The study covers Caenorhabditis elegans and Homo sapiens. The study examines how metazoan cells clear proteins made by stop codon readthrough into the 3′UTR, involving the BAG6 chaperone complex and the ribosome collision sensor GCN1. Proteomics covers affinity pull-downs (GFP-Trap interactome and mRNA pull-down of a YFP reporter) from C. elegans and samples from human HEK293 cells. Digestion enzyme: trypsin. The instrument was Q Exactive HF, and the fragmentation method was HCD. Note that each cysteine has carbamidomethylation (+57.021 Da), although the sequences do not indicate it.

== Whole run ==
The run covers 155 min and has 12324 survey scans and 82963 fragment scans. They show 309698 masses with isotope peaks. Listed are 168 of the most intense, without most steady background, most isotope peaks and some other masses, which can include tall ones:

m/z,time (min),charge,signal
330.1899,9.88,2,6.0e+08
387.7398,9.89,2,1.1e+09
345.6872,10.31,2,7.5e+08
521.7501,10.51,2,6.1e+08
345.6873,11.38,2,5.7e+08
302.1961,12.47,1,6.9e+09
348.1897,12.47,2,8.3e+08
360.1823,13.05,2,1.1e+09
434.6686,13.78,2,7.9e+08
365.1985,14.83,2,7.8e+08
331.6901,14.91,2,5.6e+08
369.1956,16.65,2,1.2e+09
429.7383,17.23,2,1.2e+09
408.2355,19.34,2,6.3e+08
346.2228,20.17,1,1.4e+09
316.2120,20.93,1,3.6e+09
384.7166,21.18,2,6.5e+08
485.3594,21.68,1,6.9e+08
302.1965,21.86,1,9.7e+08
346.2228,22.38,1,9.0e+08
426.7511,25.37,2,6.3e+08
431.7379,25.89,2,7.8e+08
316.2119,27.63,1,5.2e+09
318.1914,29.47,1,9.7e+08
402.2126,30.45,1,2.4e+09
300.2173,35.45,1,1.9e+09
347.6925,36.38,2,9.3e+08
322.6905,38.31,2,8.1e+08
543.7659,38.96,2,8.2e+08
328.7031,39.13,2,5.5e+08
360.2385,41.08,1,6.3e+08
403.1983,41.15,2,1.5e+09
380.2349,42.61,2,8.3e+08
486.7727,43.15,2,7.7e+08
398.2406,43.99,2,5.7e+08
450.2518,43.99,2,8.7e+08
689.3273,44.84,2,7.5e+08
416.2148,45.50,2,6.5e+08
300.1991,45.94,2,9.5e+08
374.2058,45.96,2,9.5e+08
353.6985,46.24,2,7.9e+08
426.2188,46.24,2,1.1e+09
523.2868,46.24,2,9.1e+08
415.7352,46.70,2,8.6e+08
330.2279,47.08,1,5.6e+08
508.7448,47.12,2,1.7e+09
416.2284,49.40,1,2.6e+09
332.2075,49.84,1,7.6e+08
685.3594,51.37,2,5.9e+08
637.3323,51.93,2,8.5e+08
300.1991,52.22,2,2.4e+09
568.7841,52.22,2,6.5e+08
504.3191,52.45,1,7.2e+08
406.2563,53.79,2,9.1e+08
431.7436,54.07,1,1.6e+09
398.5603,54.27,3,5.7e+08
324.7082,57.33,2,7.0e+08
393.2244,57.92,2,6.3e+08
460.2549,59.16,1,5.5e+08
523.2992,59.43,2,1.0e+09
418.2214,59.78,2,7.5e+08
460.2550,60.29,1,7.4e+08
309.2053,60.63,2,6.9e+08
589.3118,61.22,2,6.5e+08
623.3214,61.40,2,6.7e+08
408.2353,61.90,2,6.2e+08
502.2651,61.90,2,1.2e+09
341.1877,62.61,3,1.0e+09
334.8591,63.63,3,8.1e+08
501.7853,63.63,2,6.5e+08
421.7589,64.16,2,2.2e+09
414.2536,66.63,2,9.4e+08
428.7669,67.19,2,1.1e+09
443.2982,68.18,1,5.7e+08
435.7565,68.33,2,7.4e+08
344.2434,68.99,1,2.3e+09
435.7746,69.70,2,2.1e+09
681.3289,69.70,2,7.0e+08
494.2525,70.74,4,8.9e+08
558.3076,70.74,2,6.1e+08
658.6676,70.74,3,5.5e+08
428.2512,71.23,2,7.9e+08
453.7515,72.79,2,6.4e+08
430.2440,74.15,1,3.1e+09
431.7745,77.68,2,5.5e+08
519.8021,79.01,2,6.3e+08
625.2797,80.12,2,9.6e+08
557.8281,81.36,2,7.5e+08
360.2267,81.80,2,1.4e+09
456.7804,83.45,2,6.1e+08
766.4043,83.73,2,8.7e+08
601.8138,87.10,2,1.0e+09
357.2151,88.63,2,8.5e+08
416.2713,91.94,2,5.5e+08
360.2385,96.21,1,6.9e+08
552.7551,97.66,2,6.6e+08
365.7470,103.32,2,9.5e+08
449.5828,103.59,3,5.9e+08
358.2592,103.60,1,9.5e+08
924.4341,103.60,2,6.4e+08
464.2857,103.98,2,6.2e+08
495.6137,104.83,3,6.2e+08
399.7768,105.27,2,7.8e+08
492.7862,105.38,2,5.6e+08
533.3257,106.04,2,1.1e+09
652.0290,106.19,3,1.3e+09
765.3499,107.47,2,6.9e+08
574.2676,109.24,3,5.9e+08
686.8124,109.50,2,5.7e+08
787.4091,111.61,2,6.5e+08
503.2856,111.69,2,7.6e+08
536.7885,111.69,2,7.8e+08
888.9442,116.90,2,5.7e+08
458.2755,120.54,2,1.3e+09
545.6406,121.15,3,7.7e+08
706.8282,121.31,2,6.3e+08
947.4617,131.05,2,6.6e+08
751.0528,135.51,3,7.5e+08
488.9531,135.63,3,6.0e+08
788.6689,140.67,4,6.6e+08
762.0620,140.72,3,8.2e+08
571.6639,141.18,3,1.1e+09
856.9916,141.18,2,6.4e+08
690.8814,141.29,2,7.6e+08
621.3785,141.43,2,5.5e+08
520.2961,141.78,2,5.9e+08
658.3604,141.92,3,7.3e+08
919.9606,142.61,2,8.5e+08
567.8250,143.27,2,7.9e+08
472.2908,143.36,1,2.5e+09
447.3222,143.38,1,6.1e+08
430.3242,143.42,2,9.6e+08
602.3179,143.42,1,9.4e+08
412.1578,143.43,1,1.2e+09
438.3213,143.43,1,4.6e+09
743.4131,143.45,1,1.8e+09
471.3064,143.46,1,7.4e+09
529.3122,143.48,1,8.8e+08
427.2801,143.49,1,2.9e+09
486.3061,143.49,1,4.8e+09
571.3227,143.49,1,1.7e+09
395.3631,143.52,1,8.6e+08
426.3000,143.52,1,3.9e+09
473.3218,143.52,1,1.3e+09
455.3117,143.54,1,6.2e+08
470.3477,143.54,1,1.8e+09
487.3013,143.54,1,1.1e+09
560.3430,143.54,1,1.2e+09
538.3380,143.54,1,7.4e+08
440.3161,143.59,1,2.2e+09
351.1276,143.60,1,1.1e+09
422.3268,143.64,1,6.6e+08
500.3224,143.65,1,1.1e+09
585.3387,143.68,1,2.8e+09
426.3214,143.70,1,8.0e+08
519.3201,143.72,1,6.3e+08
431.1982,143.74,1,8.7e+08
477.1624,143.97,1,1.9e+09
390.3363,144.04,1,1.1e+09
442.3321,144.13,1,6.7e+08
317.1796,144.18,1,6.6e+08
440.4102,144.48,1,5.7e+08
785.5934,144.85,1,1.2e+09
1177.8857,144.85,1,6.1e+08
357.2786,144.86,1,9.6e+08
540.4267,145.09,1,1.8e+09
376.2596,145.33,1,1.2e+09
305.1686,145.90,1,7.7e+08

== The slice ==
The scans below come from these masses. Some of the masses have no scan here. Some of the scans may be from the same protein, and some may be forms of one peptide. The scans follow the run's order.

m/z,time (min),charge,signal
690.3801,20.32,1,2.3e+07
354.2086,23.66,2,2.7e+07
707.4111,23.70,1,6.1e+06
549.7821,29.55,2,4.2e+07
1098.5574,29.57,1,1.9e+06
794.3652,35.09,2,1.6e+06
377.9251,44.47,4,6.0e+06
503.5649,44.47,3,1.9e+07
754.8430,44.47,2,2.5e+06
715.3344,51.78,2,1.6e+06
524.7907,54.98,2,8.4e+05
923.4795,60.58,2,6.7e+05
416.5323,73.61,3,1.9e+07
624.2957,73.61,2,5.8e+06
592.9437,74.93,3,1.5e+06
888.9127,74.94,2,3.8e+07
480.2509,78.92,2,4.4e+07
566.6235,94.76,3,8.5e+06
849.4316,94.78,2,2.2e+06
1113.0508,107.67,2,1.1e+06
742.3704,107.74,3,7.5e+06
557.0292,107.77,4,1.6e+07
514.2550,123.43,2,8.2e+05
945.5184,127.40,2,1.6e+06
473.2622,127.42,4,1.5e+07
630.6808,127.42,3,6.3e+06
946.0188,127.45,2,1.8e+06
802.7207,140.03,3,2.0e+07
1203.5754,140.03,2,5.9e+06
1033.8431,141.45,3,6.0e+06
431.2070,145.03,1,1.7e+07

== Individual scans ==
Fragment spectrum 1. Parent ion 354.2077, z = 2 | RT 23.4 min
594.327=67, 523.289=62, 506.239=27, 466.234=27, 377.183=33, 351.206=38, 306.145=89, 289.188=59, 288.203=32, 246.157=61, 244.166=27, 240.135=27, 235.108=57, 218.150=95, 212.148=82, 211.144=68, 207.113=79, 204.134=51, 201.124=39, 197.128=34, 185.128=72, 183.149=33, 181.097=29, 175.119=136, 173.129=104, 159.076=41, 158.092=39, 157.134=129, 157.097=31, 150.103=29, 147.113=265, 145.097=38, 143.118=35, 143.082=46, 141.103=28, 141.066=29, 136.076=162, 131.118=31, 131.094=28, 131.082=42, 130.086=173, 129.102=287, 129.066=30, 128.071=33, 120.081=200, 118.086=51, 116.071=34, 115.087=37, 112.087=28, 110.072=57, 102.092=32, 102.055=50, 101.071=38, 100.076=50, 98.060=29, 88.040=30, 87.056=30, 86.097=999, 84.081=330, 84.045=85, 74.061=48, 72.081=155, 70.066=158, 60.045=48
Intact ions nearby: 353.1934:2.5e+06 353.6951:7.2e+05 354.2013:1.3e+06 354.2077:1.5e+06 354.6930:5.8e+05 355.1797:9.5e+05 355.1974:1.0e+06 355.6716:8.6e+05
Candidates:
- LAAYAAK	0.98
Source protein: Probable elongation factor 1-beta/1-delta 2 (eef-1B.2, Q9U2H9)
Marked peaks: imm. K-NH3 = 84.081, imm. L/I = 86.097, y1-H2O = 129.102, y1-NH3 = 130.086, imm. Y = 136.076, y1 = 147.113, a2 = 157.134, b2 = 185.128, y2-NH3 = 201.124, y2 = 218.150, y3 = 289.188, int. AAY = 306.145, int. AAYA = 377.183, y5 = 523.289, y6 = 594.327

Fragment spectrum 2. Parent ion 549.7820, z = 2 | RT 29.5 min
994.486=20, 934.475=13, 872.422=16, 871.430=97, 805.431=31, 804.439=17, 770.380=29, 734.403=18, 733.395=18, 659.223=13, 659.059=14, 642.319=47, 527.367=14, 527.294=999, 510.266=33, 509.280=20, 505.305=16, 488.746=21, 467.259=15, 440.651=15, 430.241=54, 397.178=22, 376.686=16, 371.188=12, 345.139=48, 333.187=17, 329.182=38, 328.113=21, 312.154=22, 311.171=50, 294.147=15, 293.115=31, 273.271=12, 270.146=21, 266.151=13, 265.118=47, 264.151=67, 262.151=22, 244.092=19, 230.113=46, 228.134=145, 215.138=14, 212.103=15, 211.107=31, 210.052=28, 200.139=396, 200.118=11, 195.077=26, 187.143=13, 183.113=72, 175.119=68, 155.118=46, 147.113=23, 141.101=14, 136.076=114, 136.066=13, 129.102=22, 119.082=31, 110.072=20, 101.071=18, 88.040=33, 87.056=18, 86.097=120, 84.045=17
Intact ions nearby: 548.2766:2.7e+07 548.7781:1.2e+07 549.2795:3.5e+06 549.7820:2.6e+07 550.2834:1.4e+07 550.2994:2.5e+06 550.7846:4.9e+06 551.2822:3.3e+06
Candidates:
- NLTQDPPASR	0.99
Source protein: Uncharacterized protein (CELE_T09B4.5, O02155)
Marked peaks: imm. Q-NH3 = 84.045, imm. L/I = 86.097, a1 = 87.056, imm. D = 88.040, imm. Q = 101.071, y1 = 175.119, int. LT-CO = 187.143, a2 = 200.139, b2-NH3 = 211.107, int. TQ-H2O = 212.103, int. LT = 215.138, b2 = 228.134, int. TQ = 230.113, int. QD = 244.092, y2 = 262.151, y5(2+) = 264.151, int. PPA = 266.151, b3-H2O = 311.171, b3-NH3 = 312.154, b3 = 329.182, y3 = 333.187, int. TQD = 345.139, y7-H2O(2+) = 376.686, y4 = 430.241, y5-H2O = 509.280, y5-NH3 = 510.266, y5 = 527.294, y6 = 642.319, y7 = 770.380, y8 = 871.430

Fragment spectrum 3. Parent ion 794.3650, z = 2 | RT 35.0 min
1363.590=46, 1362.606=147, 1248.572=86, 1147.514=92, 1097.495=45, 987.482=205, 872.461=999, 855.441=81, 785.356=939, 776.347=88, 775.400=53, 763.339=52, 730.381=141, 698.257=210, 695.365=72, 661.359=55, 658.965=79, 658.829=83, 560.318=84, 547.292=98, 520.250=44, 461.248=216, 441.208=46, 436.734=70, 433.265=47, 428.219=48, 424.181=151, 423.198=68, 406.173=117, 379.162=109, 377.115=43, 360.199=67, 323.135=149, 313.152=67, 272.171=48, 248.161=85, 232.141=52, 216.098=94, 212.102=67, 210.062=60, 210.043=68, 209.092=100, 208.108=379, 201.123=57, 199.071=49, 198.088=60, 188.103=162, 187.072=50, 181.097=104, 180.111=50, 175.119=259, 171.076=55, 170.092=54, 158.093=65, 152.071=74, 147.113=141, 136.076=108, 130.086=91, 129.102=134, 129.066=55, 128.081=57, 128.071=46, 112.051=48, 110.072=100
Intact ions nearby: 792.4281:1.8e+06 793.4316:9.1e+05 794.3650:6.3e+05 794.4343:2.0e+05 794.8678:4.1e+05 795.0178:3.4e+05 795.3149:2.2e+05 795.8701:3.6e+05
Candidates:
- QPNTCDPNTVTNAR	0.99
Source protein: Putative serine protease pcp-1 (pcp-1, P34610)
Marked peaks: y1-NH3 = 158.093, y1 = 175.119, int. NT-CO = 188.103, int. NT-H2O = 198.088, int. TV = 201.123, b2-H2O = 208.108, b2-NH3 = 209.092, int. PN = 212.102, int. NT = 216.098, int. PNT = 313.152, b3-NH3 = 323.135, y3 = 360.199, int. TCD = 377.115, b4-H2O = 423.198, b4-NH3 = 424.181, y8-NH3(2+) = 428.219, y8(2+) = 436.734, b4 = 441.208, y4 = 461.248, y5 = 560.318, y6 = 661.359, b6-H2O = 698.257, y7 = 775.400, parent-H2O(2+) = 785.356, y8-NH3 = 855.441, y8 = 872.461, y9 = 987.482, y10 = 1147.514, y11 = 1248.572, y12 = 1362.606

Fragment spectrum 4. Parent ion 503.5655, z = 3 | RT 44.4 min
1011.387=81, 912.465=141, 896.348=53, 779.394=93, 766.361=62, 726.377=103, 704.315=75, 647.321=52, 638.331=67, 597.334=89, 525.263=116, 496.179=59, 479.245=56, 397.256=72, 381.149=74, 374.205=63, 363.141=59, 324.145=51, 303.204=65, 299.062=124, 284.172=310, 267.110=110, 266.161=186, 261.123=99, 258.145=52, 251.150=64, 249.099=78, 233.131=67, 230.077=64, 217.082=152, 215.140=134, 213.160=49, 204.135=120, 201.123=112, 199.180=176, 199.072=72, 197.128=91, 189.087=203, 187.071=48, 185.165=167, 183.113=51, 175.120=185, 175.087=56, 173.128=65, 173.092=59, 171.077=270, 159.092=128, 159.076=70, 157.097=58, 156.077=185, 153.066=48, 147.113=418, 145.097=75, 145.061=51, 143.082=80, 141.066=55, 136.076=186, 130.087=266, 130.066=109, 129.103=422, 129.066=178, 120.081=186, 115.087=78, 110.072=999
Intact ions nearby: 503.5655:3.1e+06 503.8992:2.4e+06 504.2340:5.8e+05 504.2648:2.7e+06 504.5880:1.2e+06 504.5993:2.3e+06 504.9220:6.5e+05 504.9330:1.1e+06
Candidates:
- TDNEHWEAEIHK	0.99
Source protein: L-lactate dehydrogenase (ldh-1, Q27888)
Marked peaks: imm. H = 110.072, y1-H2O = 129.103, y1-NH3 = 130.087, y1 = 147.113, imm. W = 159.092, a2 = 189.087, b2-H2O = 199.072, b2 = 217.082, y2-H2O = 266.161, y2 = 284.172, y3 = 397.256, int. DNEH = 496.179, y8(2+) = 525.263, y5 = 597.334, y11(2+) = 704.315, y6 = 726.377, y7 = 912.465

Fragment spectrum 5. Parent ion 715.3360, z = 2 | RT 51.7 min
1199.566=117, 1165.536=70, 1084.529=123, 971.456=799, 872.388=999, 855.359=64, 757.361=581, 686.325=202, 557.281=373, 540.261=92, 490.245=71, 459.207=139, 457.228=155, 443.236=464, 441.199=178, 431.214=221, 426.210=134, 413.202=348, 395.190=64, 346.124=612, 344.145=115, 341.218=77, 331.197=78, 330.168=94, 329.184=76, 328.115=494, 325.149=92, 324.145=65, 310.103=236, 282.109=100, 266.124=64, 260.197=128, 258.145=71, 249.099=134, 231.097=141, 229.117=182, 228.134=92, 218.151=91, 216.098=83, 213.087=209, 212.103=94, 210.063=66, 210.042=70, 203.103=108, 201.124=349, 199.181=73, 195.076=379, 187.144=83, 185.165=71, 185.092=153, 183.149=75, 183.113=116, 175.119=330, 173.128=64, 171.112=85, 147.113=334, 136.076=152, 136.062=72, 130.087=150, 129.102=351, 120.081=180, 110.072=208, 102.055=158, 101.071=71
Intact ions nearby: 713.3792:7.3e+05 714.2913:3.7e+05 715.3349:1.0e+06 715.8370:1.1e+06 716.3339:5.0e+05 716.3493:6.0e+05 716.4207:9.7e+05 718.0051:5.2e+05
Candidates:
- ETDIVDAENPNGR	0.99
Source protein: PH domain-containing protein (pkhm-2, A0A8S4QCL7)
Marked peaks: a1 = 102.055, y1 = 175.119, int. DI-CO = 201.124, a2 = 203.103, int. NP = 212.103, b2-H2O = 213.087, int. DI = 229.117, b2 = 231.097, b3-H2O = 328.115, int. TDI = 330.168, b3 = 346.124, y4-NH3 = 426.210, a4 = 431.214, b4-H2O = 441.199, y4 = 443.236, b4 = 459.207, b5-H2O = 540.261, y5 = 557.281, y6 = 686.325, y7 = 757.361, y8 = 872.388, y9 = 971.456, y10 = 1084.529, y11 = 1199.566

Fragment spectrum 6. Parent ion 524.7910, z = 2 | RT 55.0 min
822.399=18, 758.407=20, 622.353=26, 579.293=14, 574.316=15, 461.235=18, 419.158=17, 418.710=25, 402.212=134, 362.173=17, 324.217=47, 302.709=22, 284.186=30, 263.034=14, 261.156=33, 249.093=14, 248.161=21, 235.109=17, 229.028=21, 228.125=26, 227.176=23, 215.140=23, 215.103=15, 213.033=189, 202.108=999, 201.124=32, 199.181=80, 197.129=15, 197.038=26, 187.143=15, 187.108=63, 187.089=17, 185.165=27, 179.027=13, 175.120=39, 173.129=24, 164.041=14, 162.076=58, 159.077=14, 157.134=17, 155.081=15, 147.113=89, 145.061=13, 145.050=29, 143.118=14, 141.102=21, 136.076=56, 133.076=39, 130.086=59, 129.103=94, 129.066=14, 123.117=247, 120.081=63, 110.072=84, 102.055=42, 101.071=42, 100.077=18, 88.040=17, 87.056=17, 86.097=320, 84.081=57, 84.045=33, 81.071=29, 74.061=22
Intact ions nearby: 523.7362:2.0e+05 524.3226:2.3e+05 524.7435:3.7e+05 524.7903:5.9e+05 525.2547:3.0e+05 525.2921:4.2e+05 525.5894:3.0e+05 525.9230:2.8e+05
Candidates:
- ILTM(+15.99)IAENK	0.99
Source protein: PH domain-containing protein (pkhm-2, A0A8S4QCL7)
Marked peaks: imm. T = 74.061, imm. E-H2O = 84.045, imm. K-NH3 = 84.081, imm. L/I = 86.097, imm. N = 87.056, imm. E = 102.055, y1-H2O = 129.103, y1-NH3 = 130.086, y1 = 147.113, a2 = 199.181, b2 = 227.176, y2 = 261.156, y4 = 461.235, y5 = 574.316, y7-CH4SO = 758.407, y7 = 822.399

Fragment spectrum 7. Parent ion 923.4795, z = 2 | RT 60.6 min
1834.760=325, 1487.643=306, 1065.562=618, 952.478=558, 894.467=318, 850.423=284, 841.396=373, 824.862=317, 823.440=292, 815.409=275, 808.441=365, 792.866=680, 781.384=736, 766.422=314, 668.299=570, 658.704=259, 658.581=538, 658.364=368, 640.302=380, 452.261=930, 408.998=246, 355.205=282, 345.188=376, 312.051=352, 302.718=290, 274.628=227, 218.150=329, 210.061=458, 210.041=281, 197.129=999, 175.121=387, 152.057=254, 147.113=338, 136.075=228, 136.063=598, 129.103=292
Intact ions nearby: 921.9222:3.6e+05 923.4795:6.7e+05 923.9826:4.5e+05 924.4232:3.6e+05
Candidates:
- ISGESGHLIADVQSPHAK	0.99
Source protein: Ceramide kinase 1 (cerk-1, Q9TZI1)
Marked peaks: y1-H2O = 129.103, y1 = 147.113, y2 = 218.150, y3 = 355.205, y4 = 452.261, a7 = 640.302, y12(2+) = 658.364, b7 = 668.299, y7 = 766.422, b8 = 781.384, b17(2+) = 850.423, b9 = 894.467, y9 = 952.478, y10 = 1065.562

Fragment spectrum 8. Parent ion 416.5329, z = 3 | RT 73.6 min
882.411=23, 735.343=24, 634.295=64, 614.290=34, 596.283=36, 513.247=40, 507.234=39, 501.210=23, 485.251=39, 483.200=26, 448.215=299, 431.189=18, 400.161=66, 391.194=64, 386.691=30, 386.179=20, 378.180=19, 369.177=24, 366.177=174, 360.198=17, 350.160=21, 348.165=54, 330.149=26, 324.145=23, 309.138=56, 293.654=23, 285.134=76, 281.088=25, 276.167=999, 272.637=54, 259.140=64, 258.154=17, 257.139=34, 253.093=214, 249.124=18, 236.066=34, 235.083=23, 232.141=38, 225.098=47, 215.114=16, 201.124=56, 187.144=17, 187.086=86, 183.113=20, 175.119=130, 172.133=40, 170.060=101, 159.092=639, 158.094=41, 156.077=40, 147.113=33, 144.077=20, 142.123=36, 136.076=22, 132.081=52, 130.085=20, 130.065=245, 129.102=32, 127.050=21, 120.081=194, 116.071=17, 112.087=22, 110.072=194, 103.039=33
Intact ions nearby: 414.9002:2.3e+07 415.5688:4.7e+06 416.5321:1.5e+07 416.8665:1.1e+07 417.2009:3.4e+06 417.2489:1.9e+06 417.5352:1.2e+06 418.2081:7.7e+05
Candidates:
- LDHFTWGDTR	0.99
Source protein: Putative serine protease pcp-1 (pcp-1, P34610)
Marked peaks: imm. H = 110.072, imm. R-NH3 = 112.087, imm. F = 120.081, y1-NH3 = 158.094, imm. W = 159.092, y1 = 175.119, a2 = 201.124, int. DH-CO = 225.098, int. FT = 249.124, int. DH = 253.093, int. HF-CO = 257.139, y2-H2O = 258.154, y2-NH3 = 259.140, y2 = 276.167, int. HF = 285.134, y5-NH3(2+) = 309.138, b3-H2O = 348.165, b3 = 366.177, int. HFT = 386.179, y3 = 391.194, int. DHF = 400.161, y4-NH3 = 431.189, y4 = 448.215, a4 = 485.251, int. DHFT = 501.210, b4 = 513.247, b5-H2O = 596.283, b5 = 614.290, y5 = 634.295, y6 = 735.343, y7 = 882.411

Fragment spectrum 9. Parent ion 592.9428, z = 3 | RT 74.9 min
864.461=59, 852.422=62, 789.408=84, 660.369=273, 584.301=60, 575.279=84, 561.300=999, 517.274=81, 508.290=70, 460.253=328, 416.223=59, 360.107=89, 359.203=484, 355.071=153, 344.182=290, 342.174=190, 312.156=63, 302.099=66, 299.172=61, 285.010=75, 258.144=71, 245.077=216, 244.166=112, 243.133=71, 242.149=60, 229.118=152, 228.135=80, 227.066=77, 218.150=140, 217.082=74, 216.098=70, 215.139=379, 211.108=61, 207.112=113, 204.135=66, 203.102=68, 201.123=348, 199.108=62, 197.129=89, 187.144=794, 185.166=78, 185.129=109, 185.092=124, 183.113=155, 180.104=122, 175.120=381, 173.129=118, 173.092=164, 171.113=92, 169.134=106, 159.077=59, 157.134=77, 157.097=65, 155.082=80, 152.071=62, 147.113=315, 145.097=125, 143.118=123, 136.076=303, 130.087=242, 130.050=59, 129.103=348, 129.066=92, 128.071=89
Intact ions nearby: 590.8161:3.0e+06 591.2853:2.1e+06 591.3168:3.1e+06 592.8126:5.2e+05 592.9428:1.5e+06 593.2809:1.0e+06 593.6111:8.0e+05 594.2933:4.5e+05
Candidates:
- TIEVADDEDEVTTPSR	0.99
Source protein: Uncharacterized protein (CELE_T09B4.5, O02155)
Marked peaks: int. VA-CO = 143.118, int. PS-CO = 157.097, int. VA = 171.113, int. VT-CO = 173.129, y1 = 175.120, y3(2+) = 180.104, int. VT-H2O = 183.113, int. PS = 185.092, a2 = 187.144, b2-H2O = 197.129, int. TP = 199.108, int. VT = 201.123, int. TT = 203.102, int. EV-H2O = 211.108, b2 = 215.139, int. DE-CO = 217.082, int. DE-H2O = 227.066, int. EV = 229.118, int. IE = 243.133, int. DE = 245.077, int. ADD = 302.099, y3-NH3 = 342.174, b3 = 344.182, y3 = 359.203, int. DDE = 360.107, y4 = 460.253, y5 = 561.300, y6 = 660.369, y7 = 789.408

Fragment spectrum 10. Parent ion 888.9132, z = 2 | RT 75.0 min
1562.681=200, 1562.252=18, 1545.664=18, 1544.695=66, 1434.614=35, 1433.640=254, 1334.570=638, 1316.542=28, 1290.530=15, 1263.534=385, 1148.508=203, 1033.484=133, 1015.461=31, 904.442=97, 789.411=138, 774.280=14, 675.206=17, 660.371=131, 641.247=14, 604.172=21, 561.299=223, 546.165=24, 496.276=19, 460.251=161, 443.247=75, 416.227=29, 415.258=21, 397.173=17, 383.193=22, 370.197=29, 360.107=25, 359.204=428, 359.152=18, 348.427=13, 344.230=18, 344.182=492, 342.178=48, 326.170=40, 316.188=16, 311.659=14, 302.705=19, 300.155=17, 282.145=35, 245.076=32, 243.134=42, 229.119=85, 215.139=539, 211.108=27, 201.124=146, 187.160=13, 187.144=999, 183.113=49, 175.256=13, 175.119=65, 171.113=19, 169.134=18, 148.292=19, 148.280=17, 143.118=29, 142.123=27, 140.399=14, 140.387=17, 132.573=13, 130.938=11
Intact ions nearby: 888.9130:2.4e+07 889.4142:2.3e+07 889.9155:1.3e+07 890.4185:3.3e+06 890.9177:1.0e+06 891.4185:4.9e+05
The same neutral mass as scan 9, at another charge and at about the same time. The peaks in common include that scan's b2, b3, y1, y3, y4, y5, y6 and y7.
Candidates:
- TIEVADDEDEVTTPSR	0.99
Source protein: Uncharacterized protein (CELE_T09B4.5, O02155)
Marked peaks: int. VA-CO = 143.118, int. VA = 171.113, y1 = 175.119, int. VT-H2O = 183.113, a2 = 187.144, int. VT = 201.124, int. EV-H2O = 211.108, b2 = 215.139, int. EV = 229.119, int. IE = 243.134, int. DE = 245.076, int. EVA-H2O = 282.145, int. EVA = 300.155, a3 = 316.188, b3-H2O = 326.170, y3-NH3 = 342.178, b3 = 344.182, y3 = 359.204, int. DDE = 360.107, a4 = 415.258, b4 = 443.247, y4 = 460.251, b5-H2O = 496.276, y5 = 561.299, y6 = 660.371, y7 = 789.411, y8 = 904.442, y9-H2O = 1015.461, y9 = 1033.484, y10 = 1148.508, y11 = 1263.534, y12 = 1334.570, y13 = 1433.640, y14-NH3 = 1545.664, y14 = 1562.681

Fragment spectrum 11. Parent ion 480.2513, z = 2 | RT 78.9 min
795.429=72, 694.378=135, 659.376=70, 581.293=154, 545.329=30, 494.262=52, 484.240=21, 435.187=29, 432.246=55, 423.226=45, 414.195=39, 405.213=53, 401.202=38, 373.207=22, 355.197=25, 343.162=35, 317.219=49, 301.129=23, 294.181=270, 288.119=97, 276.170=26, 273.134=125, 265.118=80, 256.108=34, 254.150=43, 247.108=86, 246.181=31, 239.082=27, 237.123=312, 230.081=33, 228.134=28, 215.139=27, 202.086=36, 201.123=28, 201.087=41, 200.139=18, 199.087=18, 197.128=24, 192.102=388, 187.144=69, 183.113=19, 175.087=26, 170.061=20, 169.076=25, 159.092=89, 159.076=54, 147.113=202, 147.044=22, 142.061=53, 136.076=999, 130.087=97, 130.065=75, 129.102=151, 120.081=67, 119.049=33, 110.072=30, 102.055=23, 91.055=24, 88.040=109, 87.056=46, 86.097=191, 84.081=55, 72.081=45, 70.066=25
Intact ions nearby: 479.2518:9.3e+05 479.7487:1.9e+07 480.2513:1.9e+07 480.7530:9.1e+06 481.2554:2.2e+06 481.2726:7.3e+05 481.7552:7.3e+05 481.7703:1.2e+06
Candidates:
- NWNIDAVK	0.99
Source protein: Putative serine protease pcp-1 (pcp-1, P34610)
Marked peaks: imm. V = 72.081, imm. K-NH3 = 84.081, imm. L/I = 86.097, a1 = 87.056, imm. D = 88.040, y1-H2O = 129.102, y1-NH3 = 130.087, y1 = 147.113, imm. W = 159.092, y2 = 246.181, a2 = 273.134, b2 = 301.129, y3 = 317.219, int. NID = 343.162, y7(2+) = 423.226, y4 = 432.246, y5 = 545.329, y6 = 659.376
Probably co-isolated: YTLSAEFK (2+, m/z 479.75): b2 = 265.118, y2 = 294.181, y4 = 494.262, y5 = 581.293, y6 = 694.378, y7 = 795.429

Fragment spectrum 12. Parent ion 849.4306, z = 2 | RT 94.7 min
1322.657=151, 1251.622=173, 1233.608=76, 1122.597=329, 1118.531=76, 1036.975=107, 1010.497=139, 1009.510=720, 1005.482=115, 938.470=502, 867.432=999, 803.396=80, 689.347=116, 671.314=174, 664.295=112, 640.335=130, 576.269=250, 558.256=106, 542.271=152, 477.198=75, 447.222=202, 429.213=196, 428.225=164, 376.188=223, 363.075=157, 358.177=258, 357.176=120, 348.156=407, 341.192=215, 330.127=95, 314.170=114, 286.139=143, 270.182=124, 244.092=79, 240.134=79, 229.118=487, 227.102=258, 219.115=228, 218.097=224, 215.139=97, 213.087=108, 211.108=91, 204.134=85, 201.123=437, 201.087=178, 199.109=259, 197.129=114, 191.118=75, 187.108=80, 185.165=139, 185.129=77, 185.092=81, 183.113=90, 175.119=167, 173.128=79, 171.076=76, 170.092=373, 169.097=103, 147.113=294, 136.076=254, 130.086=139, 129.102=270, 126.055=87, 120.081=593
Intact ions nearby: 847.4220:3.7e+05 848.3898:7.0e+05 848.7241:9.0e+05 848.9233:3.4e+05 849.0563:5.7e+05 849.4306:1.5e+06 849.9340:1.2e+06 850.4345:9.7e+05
Candidates:
- EVFAEIAAPVENSHGK	0.99
Source protein: L-lactate dehydrogenase (ldh-1, Q27888)
Marked peaks: imm. F = 120.081, y1-H2O = 129.102, y1-NH3 = 130.086, y1 = 147.113, int. AP = 169.097, int. IA = 185.129, y2-NH3 = 187.108, int. FA-CO = 191.118, int. PV = 197.129, int. AE = 201.087, a2 = 201.123, y2 = 204.134, b2-H2O = 211.108, int. FA = 219.115, b2 = 229.118, int. AAP = 240.134, int. EN = 244.092, int. AEI = 314.170, y3 = 341.192, int. FAE = 348.156, b3-H2O = 358.177, b3 = 376.188, y4 = 428.225, b4-H2O = 429.213, b4 = 447.222, y5 = 542.271, b5-H2O = 558.256, b5 = 576.269, y6 = 671.314, b6 = 689.347, y8 = 867.432, y9 = 938.470, y10 = 1009.510, y11 = 1122.597, y12-H2O = 1233.608, y12 = 1251.622, y13 = 1322.657

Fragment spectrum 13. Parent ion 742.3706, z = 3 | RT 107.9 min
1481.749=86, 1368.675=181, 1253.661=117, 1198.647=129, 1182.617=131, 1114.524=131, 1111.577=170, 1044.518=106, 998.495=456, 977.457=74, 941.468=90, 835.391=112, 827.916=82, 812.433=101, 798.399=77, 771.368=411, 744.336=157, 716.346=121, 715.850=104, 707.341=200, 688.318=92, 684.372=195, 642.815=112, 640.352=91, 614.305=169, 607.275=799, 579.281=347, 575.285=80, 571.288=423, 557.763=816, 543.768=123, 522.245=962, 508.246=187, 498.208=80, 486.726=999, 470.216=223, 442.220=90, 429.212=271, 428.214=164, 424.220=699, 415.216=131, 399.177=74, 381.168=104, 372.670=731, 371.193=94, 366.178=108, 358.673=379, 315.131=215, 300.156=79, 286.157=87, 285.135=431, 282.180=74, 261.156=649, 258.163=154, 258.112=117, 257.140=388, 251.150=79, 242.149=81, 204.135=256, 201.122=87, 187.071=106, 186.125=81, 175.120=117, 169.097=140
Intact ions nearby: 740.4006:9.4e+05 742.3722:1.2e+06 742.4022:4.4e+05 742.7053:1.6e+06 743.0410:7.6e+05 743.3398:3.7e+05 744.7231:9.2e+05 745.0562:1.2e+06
Candidates:
- HFNAHHLDAALGEQLFYGGK	0.99
Source protein: Probable elongation factor 1-beta/1-delta 2 (eef-1B.2, Q9U2H9)
Marked peaks: y2-H2O = 186.125, int. DA = 187.071, y2 = 204.135, int. QL = 242.149, int. HL = 251.150, a2 = 257.140, y3 = 261.156, b2 = 285.135, int. LDA = 300.156, int. GEQ = 315.131, int. HLD = 366.178, int. EQL = 371.193, b6(2+) = 372.670, b3-H2O = 381.168, b3 = 399.177, y4 = 424.220, int. LGEQ = 428.214, b7(2+) = 429.212, a4 = 442.220, b4 = 470.216, b8(2+) = 486.726, b9(2+) = 522.245, b10(2+) = 557.763, y5 = 571.288, a5 = 579.281, b5 = 607.275, b11(2+) = 614.305, b12(2+) = 642.815, y6 = 684.372, b13(2+) = 707.341, b6 = 744.336, b14(2+) = 771.368, y7 = 812.433, b15(2+) = 827.916, y8 = 941.468, y9 = 998.495, y19(2+) = 1044.518, y10 = 1111.577, b10 = 1114.524, y11 = 1182.617, y12 = 1253.661, y13 = 1368.675

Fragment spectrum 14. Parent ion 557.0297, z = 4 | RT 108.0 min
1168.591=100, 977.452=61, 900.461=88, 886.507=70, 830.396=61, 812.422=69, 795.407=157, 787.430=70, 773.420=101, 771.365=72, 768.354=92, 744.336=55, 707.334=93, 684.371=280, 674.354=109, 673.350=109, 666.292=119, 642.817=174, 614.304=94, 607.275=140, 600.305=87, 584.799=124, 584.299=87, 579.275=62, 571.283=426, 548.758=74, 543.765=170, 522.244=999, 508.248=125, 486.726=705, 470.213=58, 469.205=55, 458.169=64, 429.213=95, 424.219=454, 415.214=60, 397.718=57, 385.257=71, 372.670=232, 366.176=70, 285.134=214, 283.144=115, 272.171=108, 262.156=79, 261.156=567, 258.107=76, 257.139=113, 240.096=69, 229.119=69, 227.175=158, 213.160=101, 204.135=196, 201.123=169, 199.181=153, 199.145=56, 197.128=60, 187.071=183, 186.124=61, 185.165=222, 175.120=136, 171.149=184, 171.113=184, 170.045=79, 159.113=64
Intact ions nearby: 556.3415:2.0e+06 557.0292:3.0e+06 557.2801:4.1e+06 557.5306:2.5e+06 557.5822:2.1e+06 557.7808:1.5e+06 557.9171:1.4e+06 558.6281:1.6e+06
Same neutral mass as scan 13, in a different charge state and at about the same time. Recurring here: that scan's b13(2+), b14(2+), y2, y3, y4, y5, y6 and y7.
Candidates:
- HFNAHHLDAALGEQLFYGGK	0.99
Source protein: Probable elongation factor 1-beta/1-delta 2 (eef-1B.2, Q9U2H9)
Marked peaks: int. LG = 171.113, y2-H2O = 186.124, int. DA = 187.071, int. LD-CO = 201.123, y2 = 204.135, int. LD = 229.119, int. EQ-H2O = 240.096, a2 = 257.139, int. EQ = 258.107, y3 = 261.156, b2 = 285.134, int. HLD = 366.176, b6(2+) = 372.670, y4 = 424.219, b7(2+) = 429.213, b4 = 470.213, b8(2+) = 486.726, b9(2+) = 522.244, b10-H2O(2+) = 548.758, y5 = 571.283, a5 = 579.275, b5 = 607.275, b11(2+) = 614.304, b12(2+) = 642.817, y6 = 684.371, b13(2+) = 707.334, b6 = 744.336, b14(2+) = 771.365, y7-NH3 = 795.407, y7 = 812.422

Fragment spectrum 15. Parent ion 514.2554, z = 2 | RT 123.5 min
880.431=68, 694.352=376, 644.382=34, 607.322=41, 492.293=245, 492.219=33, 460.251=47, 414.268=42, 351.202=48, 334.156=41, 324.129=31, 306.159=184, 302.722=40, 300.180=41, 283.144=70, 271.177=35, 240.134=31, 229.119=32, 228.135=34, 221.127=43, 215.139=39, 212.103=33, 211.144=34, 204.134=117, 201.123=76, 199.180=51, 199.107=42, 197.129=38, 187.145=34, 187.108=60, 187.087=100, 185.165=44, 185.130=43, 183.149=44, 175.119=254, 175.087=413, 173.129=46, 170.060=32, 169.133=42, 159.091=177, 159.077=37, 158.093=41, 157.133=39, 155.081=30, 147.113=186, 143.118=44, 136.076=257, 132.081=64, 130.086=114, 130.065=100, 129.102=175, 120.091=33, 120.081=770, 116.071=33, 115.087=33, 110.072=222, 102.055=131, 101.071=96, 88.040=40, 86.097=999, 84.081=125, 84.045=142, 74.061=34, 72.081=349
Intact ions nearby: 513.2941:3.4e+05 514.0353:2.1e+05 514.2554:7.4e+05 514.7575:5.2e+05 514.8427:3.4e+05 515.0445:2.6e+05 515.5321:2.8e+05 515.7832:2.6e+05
Candidates:
- FWSDGFLR	0.99
Source protein: PH domain-containing protein (pkhm-2, A0A8S4QCL7)
Marked peaks: imm. L/I = 86.097, imm. D = 88.040, imm. F = 120.081, y1-NH3 = 158.093, imm. W = 159.091, y1 = 175.119, y2-NH3 = 271.177, a2 = 306.159, b2 = 334.156, y4 = 492.293, y5 = 607.322, y6 = 694.352, y7 = 880.431

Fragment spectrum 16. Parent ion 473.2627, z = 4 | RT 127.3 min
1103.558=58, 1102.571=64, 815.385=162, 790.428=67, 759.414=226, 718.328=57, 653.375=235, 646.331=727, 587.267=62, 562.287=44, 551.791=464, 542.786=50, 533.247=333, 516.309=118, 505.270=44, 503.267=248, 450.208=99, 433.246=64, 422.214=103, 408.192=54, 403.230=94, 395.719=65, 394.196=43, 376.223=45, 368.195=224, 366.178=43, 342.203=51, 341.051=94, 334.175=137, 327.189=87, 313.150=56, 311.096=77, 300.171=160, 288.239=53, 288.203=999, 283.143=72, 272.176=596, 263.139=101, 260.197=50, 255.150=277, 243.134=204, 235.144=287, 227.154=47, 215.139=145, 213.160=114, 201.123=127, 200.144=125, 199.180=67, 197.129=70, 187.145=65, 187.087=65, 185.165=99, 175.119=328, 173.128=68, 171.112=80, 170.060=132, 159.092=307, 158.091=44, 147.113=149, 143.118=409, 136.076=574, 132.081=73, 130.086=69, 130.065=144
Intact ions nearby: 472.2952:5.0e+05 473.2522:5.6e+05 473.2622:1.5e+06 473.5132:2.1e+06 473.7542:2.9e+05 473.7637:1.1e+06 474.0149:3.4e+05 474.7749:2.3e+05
Candidates:
- GIYVLEIPGSAHHLDLR	0.99
Source protein: Putative serine protease pcp-1 (pcp-1, P34610)
Marked peaks: imm. Y = 136.076, a2 = 143.118, y1-NH3 = 158.091, b2 = 171.112, y1 = 175.119, int. VL-CO = 185.165, int. VL = 213.160, int. LE-CO = 215.139, int. YV-CO = 235.144, int. LE = 243.134, int. YV = 263.139, y2 = 288.203, int. PGSA = 313.150, y5(2+) = 327.189, b3 = 334.175, int. VLE = 342.203, int. HLD = 366.178, y10(3+) = 368.195, int. IYV = 376.223, y6(2+) = 395.719, y3 = 403.230, b4 = 433.246, int. PGSAH = 450.208, y9(2+) = 503.267, y4 = 516.309, y10-H2O(2+) = 542.786, y10(2+) = 551.791, int. PGSAHH = 587.267, y5 = 653.375, y6 = 790.428, y10 = 1102.571

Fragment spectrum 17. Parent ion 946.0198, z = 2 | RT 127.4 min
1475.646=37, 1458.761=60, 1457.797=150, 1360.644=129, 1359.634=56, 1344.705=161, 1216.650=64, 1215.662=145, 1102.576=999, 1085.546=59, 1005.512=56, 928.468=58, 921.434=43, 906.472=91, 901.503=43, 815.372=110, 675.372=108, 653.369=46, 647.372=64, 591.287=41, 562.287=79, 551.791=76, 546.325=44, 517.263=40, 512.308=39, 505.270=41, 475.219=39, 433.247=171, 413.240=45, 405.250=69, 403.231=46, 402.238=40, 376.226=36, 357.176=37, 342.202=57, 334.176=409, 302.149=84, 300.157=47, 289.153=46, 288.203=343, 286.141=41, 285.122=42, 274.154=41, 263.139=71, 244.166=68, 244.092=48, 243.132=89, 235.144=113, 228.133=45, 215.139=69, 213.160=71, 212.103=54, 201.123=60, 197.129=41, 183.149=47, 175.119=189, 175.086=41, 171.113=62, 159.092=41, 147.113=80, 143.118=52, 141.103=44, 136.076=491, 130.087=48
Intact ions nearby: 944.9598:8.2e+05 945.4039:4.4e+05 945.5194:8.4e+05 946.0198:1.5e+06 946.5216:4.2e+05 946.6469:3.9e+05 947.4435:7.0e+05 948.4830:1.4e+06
Candidates:
- GIYVLEIPGSAHHLDLR picked at isotope +1	0.99
Source protein: Putative serine protease pcp-1 (pcp-1, P34610)
Marked peaks: imm. Y = 136.076, a2 = 143.118, b2 = 171.113, y1 = 175.119, int. VL = 213.160, int. LE-CO = 215.139, int. YV-CO = 235.144, int. LE = 243.132, int. YV = 263.139, y2 = 288.203, b3 = 334.176, int. VLE = 342.202, int. IYV = 376.226, y3 = 403.231, a4 = 405.250, b4 = 433.247, b5 = 546.325, y10(2+) = 551.791, a6 = 647.372, y5 = 653.369, b6 = 675.372, y10-NH3 = 1085.546, y10 = 1102.576, y11 = 1215.662, y12 = 1344.705, y13 = 1457.797

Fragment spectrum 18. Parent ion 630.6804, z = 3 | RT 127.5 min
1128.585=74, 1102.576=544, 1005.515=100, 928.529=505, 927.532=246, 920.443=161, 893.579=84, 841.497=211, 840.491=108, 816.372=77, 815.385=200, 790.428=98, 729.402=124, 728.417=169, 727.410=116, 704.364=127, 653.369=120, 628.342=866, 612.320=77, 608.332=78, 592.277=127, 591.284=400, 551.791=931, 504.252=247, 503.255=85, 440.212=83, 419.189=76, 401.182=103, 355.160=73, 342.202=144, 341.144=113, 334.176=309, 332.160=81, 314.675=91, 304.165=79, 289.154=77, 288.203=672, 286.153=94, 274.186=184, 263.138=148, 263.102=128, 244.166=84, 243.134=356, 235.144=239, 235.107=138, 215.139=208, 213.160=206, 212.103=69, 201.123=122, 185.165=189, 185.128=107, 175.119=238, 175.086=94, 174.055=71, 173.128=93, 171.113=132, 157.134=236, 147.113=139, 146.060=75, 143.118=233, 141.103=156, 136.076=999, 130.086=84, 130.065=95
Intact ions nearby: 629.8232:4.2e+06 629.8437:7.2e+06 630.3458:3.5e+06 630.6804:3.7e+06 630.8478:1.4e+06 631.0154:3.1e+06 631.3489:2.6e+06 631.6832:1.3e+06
The same neutral mass as scan 16, at another charge and at about the same time. The peaks in common include that scan's b2, b3, y1, y2, y5, y6, y10 and y10(2+).
Candidates:
- GIYVLEIPGSAHHLDLR	0.99
Source protein: Putative serine protease pcp-1 (pcp-1, P34610)
Marked peaks: imm. Y = 136.076, a2 = 143.118, b2 = 171.113, y1 = 175.119, y2 = 288.203, b3 = 334.176, int. VLE = 342.202, y10(2+) = 551.791, y11(2+) = 608.332, y5 = 653.369, y13(2+) = 729.402, y6 = 790.428, y9 = 1005.515, y10 = 1102.576

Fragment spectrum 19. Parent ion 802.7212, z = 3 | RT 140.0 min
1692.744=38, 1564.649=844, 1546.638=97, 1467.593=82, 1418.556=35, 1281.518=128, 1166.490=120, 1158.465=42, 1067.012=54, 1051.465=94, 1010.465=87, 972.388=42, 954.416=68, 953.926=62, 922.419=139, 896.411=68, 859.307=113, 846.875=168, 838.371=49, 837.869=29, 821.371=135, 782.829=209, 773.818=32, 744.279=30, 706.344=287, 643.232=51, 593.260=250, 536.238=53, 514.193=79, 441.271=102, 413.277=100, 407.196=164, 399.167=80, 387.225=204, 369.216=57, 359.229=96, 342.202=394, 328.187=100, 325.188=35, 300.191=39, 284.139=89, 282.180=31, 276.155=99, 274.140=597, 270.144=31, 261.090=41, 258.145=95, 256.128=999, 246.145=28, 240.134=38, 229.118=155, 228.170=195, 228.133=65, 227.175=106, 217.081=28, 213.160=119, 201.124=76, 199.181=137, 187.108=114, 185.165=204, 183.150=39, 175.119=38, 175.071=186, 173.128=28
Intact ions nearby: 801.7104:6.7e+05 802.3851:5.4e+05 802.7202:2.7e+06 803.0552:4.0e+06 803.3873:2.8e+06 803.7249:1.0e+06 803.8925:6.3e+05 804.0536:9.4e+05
Candidates:
- SSVILDVKPWDDETDLGEMEK	0.99
Source protein: Probable elongation factor 1-beta/1-delta 2 (eef-1B.2, Q9U2H9) (or a close relative)
Marked peaks: b2 = 175.071, int. VI-CO = 185.165, int. SV = 187.108, int. IL-CO = 199.181, int. LD-CO = 201.124, int. VI = 213.160, int. TD = 217.081, int. IL = 227.175, int. VK = 228.170, int. LD = 229.118, a3 = 246.145, b3-H2O = 256.128, y2-H2O = 258.145, int. EM = 261.090, b3 = 274.140, y2 = 276.155, int. SVI-H2O = 282.180, int. PW = 284.139, int. SVI = 300.191, int. LDV = 328.187, int. ILD = 342.202, a4 = 359.229, b4-H2O = 369.216, b4 = 387.225, int. PWD = 399.167, y3 = 407.196, int. SVIL = 413.277, int. VILD = 441.271, int. PWDD = 514.193, y4 = 536.238, y5 = 593.260, int. PWDDE = 643.232, y6 = 706.344, int. PWDDET = 744.279, y13-H2O(2+) = 773.818, y13(2+) = 782.829, y7 = 821.371, y14-H2O(2+) = 837.869, y14-H2O(2+) 13C = 838.371, y14(2+) = 846.875, y15(2+) = 896.411, y8 = 922.419, y16(2+) = 953.926, y17(2+) = 1010.465, y9 = 1051.465, y18(2+) = 1067.012, y10 = 1166.490, y11 = 1281.518, y12 = 1467.593, y13-H2O = 1546.638, y13 = 1564.649, y14 = 1692.744

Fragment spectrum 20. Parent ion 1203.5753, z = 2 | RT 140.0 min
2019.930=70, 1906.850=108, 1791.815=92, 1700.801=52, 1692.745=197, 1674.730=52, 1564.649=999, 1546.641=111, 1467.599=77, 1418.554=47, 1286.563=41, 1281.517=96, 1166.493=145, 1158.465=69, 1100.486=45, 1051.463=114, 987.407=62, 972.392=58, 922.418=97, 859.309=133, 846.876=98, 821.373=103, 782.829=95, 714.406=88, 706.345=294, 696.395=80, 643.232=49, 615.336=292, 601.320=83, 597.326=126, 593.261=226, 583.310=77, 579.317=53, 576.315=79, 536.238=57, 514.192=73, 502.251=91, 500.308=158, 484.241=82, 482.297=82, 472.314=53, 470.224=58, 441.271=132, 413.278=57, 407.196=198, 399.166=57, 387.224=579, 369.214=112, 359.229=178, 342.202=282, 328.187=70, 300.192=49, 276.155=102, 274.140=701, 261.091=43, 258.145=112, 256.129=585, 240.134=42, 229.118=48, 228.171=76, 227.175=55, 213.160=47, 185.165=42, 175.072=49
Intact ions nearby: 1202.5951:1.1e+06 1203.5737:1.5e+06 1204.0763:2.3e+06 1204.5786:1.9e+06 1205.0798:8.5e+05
The same neutral mass as scan 19, in a different charge state and at about the same time. Shared peaks include scan 19's y9, y10, y11, y12, y13, y13(2+), y14 and y14(2+).
Candidates:
- SSVILDVKPWDDETDLGEMEK	0.99
Source protein: Probable elongation factor 1-beta/1-delta 2 (eef-1B.2, Q9U2H9) (or a close relative)
Marked peaks: b2 = 175.072, int. VI-CO = 185.165, int. VI = 213.160, int. IL = 227.175, int. VK = 228.171, int. LD = 229.118, b3-H2O = 256.129, y2-H2O = 258.145, int. EM = 261.091, b3 = 274.140, y2 = 276.155, int. SVI = 300.192, int. LDV = 328.187, int. ILD = 342.202, a4 = 359.229, b4-H2O = 369.214, b4 = 387.224, int. PWD = 399.166, y3 = 407.196, int. SVIL = 413.278, int. VILD = 441.271, a5 = 472.314, b5-H2O = 482.297, b5 = 500.308, int. PWDD = 514.192, y4 = 536.238, y5 = 593.261, b6-H2O = 597.326, b6 = 615.336, b7-H2O = 696.395, y6 = 706.345, b7 = 714.406, y13(2+) = 782.829, y7 = 821.373, y14(2+) = 846.876, y8 = 922.418, y9 = 1051.463, y10 = 1166.493, y11 = 1281.517, y12 = 1467.599, y13-H2O = 1546.641, y13 = 1564.649, y14-H2O = 1674.730, y14 = 1692.745, b15 = 1700.801, y15 = 1791.815, y16 = 1906.850, y17 = 2019.930

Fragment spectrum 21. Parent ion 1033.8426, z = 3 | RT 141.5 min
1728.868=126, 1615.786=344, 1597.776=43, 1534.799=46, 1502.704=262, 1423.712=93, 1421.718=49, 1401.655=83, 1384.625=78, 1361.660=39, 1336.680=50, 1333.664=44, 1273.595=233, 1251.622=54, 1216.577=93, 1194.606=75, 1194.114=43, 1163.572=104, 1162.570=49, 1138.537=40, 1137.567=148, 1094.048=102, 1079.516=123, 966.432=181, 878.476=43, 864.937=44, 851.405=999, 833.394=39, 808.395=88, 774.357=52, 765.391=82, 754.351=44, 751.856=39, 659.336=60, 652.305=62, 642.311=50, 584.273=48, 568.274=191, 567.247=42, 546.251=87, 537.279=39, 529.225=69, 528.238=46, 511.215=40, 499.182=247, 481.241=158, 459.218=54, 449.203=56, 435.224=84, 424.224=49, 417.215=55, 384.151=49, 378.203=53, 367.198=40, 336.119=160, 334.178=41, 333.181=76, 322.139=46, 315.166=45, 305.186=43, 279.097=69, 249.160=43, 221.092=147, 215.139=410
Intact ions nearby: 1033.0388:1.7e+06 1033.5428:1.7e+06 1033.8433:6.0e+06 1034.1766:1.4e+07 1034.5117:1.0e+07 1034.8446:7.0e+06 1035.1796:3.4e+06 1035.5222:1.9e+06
Candidates:
- TLYGYDLSGSSNLILTQGHLDPWSGGGYK	0.99
Source protein: Putative serine protease pcp-1 (pcp-1, P34610)
Marked peaks: b2 = 215.139, int. YG = 221.092, int. YD = 279.097, int. SNL = 315.166, int. LYG = 334.178, int. GYD = 336.119, y3 = 367.198, b3 = 378.203, b4-H2O = 417.215, y4 = 424.224, b4 = 435.224, int. GYDL = 449.203, y5 = 481.241, int. YGYD = 499.182, y6 = 568.274, y14(2+) = 751.856, y7 = 754.351, y15(2+) = 808.395, y8-H2O = 833.394, y8 = 851.405, y16(2+) = 864.937, y9 = 966.432, y10 = 1079.516, y21(2+) = 1094.048, y22(2+) = 1137.567, y23(2+) = 1194.114, y23(2+) 13C = 1194.606, y11 = 1216.577, y24(2+) = 1251.622, y12 = 1273.595, y26(2+) = 1361.660, y13-NH3 = 1384.625, y13 = 1401.655, y14 = 1502.704, y15-H2O = 1597.776, y15 = 1615.786, y16 = 1728.868

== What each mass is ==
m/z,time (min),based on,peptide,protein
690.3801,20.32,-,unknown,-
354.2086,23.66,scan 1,LAAYAAK,eef-1B.2
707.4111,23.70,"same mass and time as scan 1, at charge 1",LAAYAAK,eef-1B.2
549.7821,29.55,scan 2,NLTQDPPASR,Uncharacterized protein (O02155)
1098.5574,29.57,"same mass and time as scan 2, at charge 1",NLTQDPPASR,Uncharacterized protein (O02155)
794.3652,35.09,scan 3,QPNTCDPNTVTNAR,pcp-1
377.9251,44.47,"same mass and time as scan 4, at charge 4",TDNEHWEAEIHK,ldh-1
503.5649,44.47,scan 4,TDNEHWEAEIHK,ldh-1
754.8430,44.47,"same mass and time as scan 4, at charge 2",TDNEHWEAEIHK,ldh-1
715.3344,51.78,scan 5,ETDIVDAENPNGR,pkhm-2
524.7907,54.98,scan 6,ILTM(+15.99)IAENK,pkhm-2
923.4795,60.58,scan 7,ISGESGHLIADVQSPHAK,cerk-1
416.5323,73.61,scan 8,LDHFTWGDTR,pcp-1
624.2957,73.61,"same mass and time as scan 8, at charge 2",LDHFTWGDTR,pcp-1
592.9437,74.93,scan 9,TIEVADDEDEVTTPSR,Uncharacterized protein (O02155)
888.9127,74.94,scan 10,TIEVADDEDEVTTPSR,Uncharacterized protein (O02155)
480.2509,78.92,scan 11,NWNIDAVK,pcp-1
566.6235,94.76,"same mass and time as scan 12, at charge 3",EVFAEIAAPVENSHGK,ldh-1
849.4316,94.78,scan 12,EVFAEIAAPVENSHGK,ldh-1
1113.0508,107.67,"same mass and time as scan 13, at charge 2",HFNAHHLDAALGEQLFYGGK,eef-1B.2
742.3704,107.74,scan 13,HFNAHHLDAALGEQLFYGGK,eef-1B.2
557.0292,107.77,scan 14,HFNAHHLDAALGEQLFYGGK,eef-1B.2
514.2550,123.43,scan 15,FWSDGFLR,pkhm-2
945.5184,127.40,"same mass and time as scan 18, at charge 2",GIYVLEIPGSAHHLDLR,pcp-1
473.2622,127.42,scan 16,GIYVLEIPGSAHHLDLR,pcp-1
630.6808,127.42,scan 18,GIYVLEIPGSAHHLDLR,pcp-1
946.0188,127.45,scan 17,GIYVLEIPGSAHHLDLR picked at isotope +1,pcp-1
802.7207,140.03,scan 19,SSVILDVKPWDDETDLGEMEK,eef-1B.2 (or a close relative)
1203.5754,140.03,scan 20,SSVILDVKPWDDETDLGEMEK,eef-1B.2 (or a close relative)
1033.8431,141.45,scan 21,TLYGYDLSGSSNLILTQGHLDPWSGGGYK,pcp-1
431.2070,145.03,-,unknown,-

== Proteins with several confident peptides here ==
- Scans 1, 13, 14, 19 and 20: 3 peptides of Probable elongation factor 1-beta/1-delta 2 (eef-1B.2, Q9U2H9). These scans cover residues 12-31, 160-166 and 177-197 of its 263 residues. 1 of the peptides could also come from a close relative.
- Scans 2, 9 and 10: 2 peptides of Uncharacterized protein (CELE_T09B4.5, O02155). These scans cover residues 131-146 and 154-163 of its 327 residues.
- Scans 3, 8, 11, 16, 17, 18 and 21: 5 peptides of Putative serine protease pcp-1 (pcp-1, P34610). These scans cover residues 51-60, 423-459 and 468-498 of its 565 residues.
- Scans 4 and 12: 2 peptides of L-lactate dehydrogenase (ldh-1, Q27888). These scans cover residues 7-22 and 222-233 of its 333 residues.
- Scans 5, 6 and 15: 3 peptides of PH domain-containing protein (pkhm-2, A0A8S4QCL7). These scans cover residues 37-49, 604-612 and 639-646 of its 743 residues.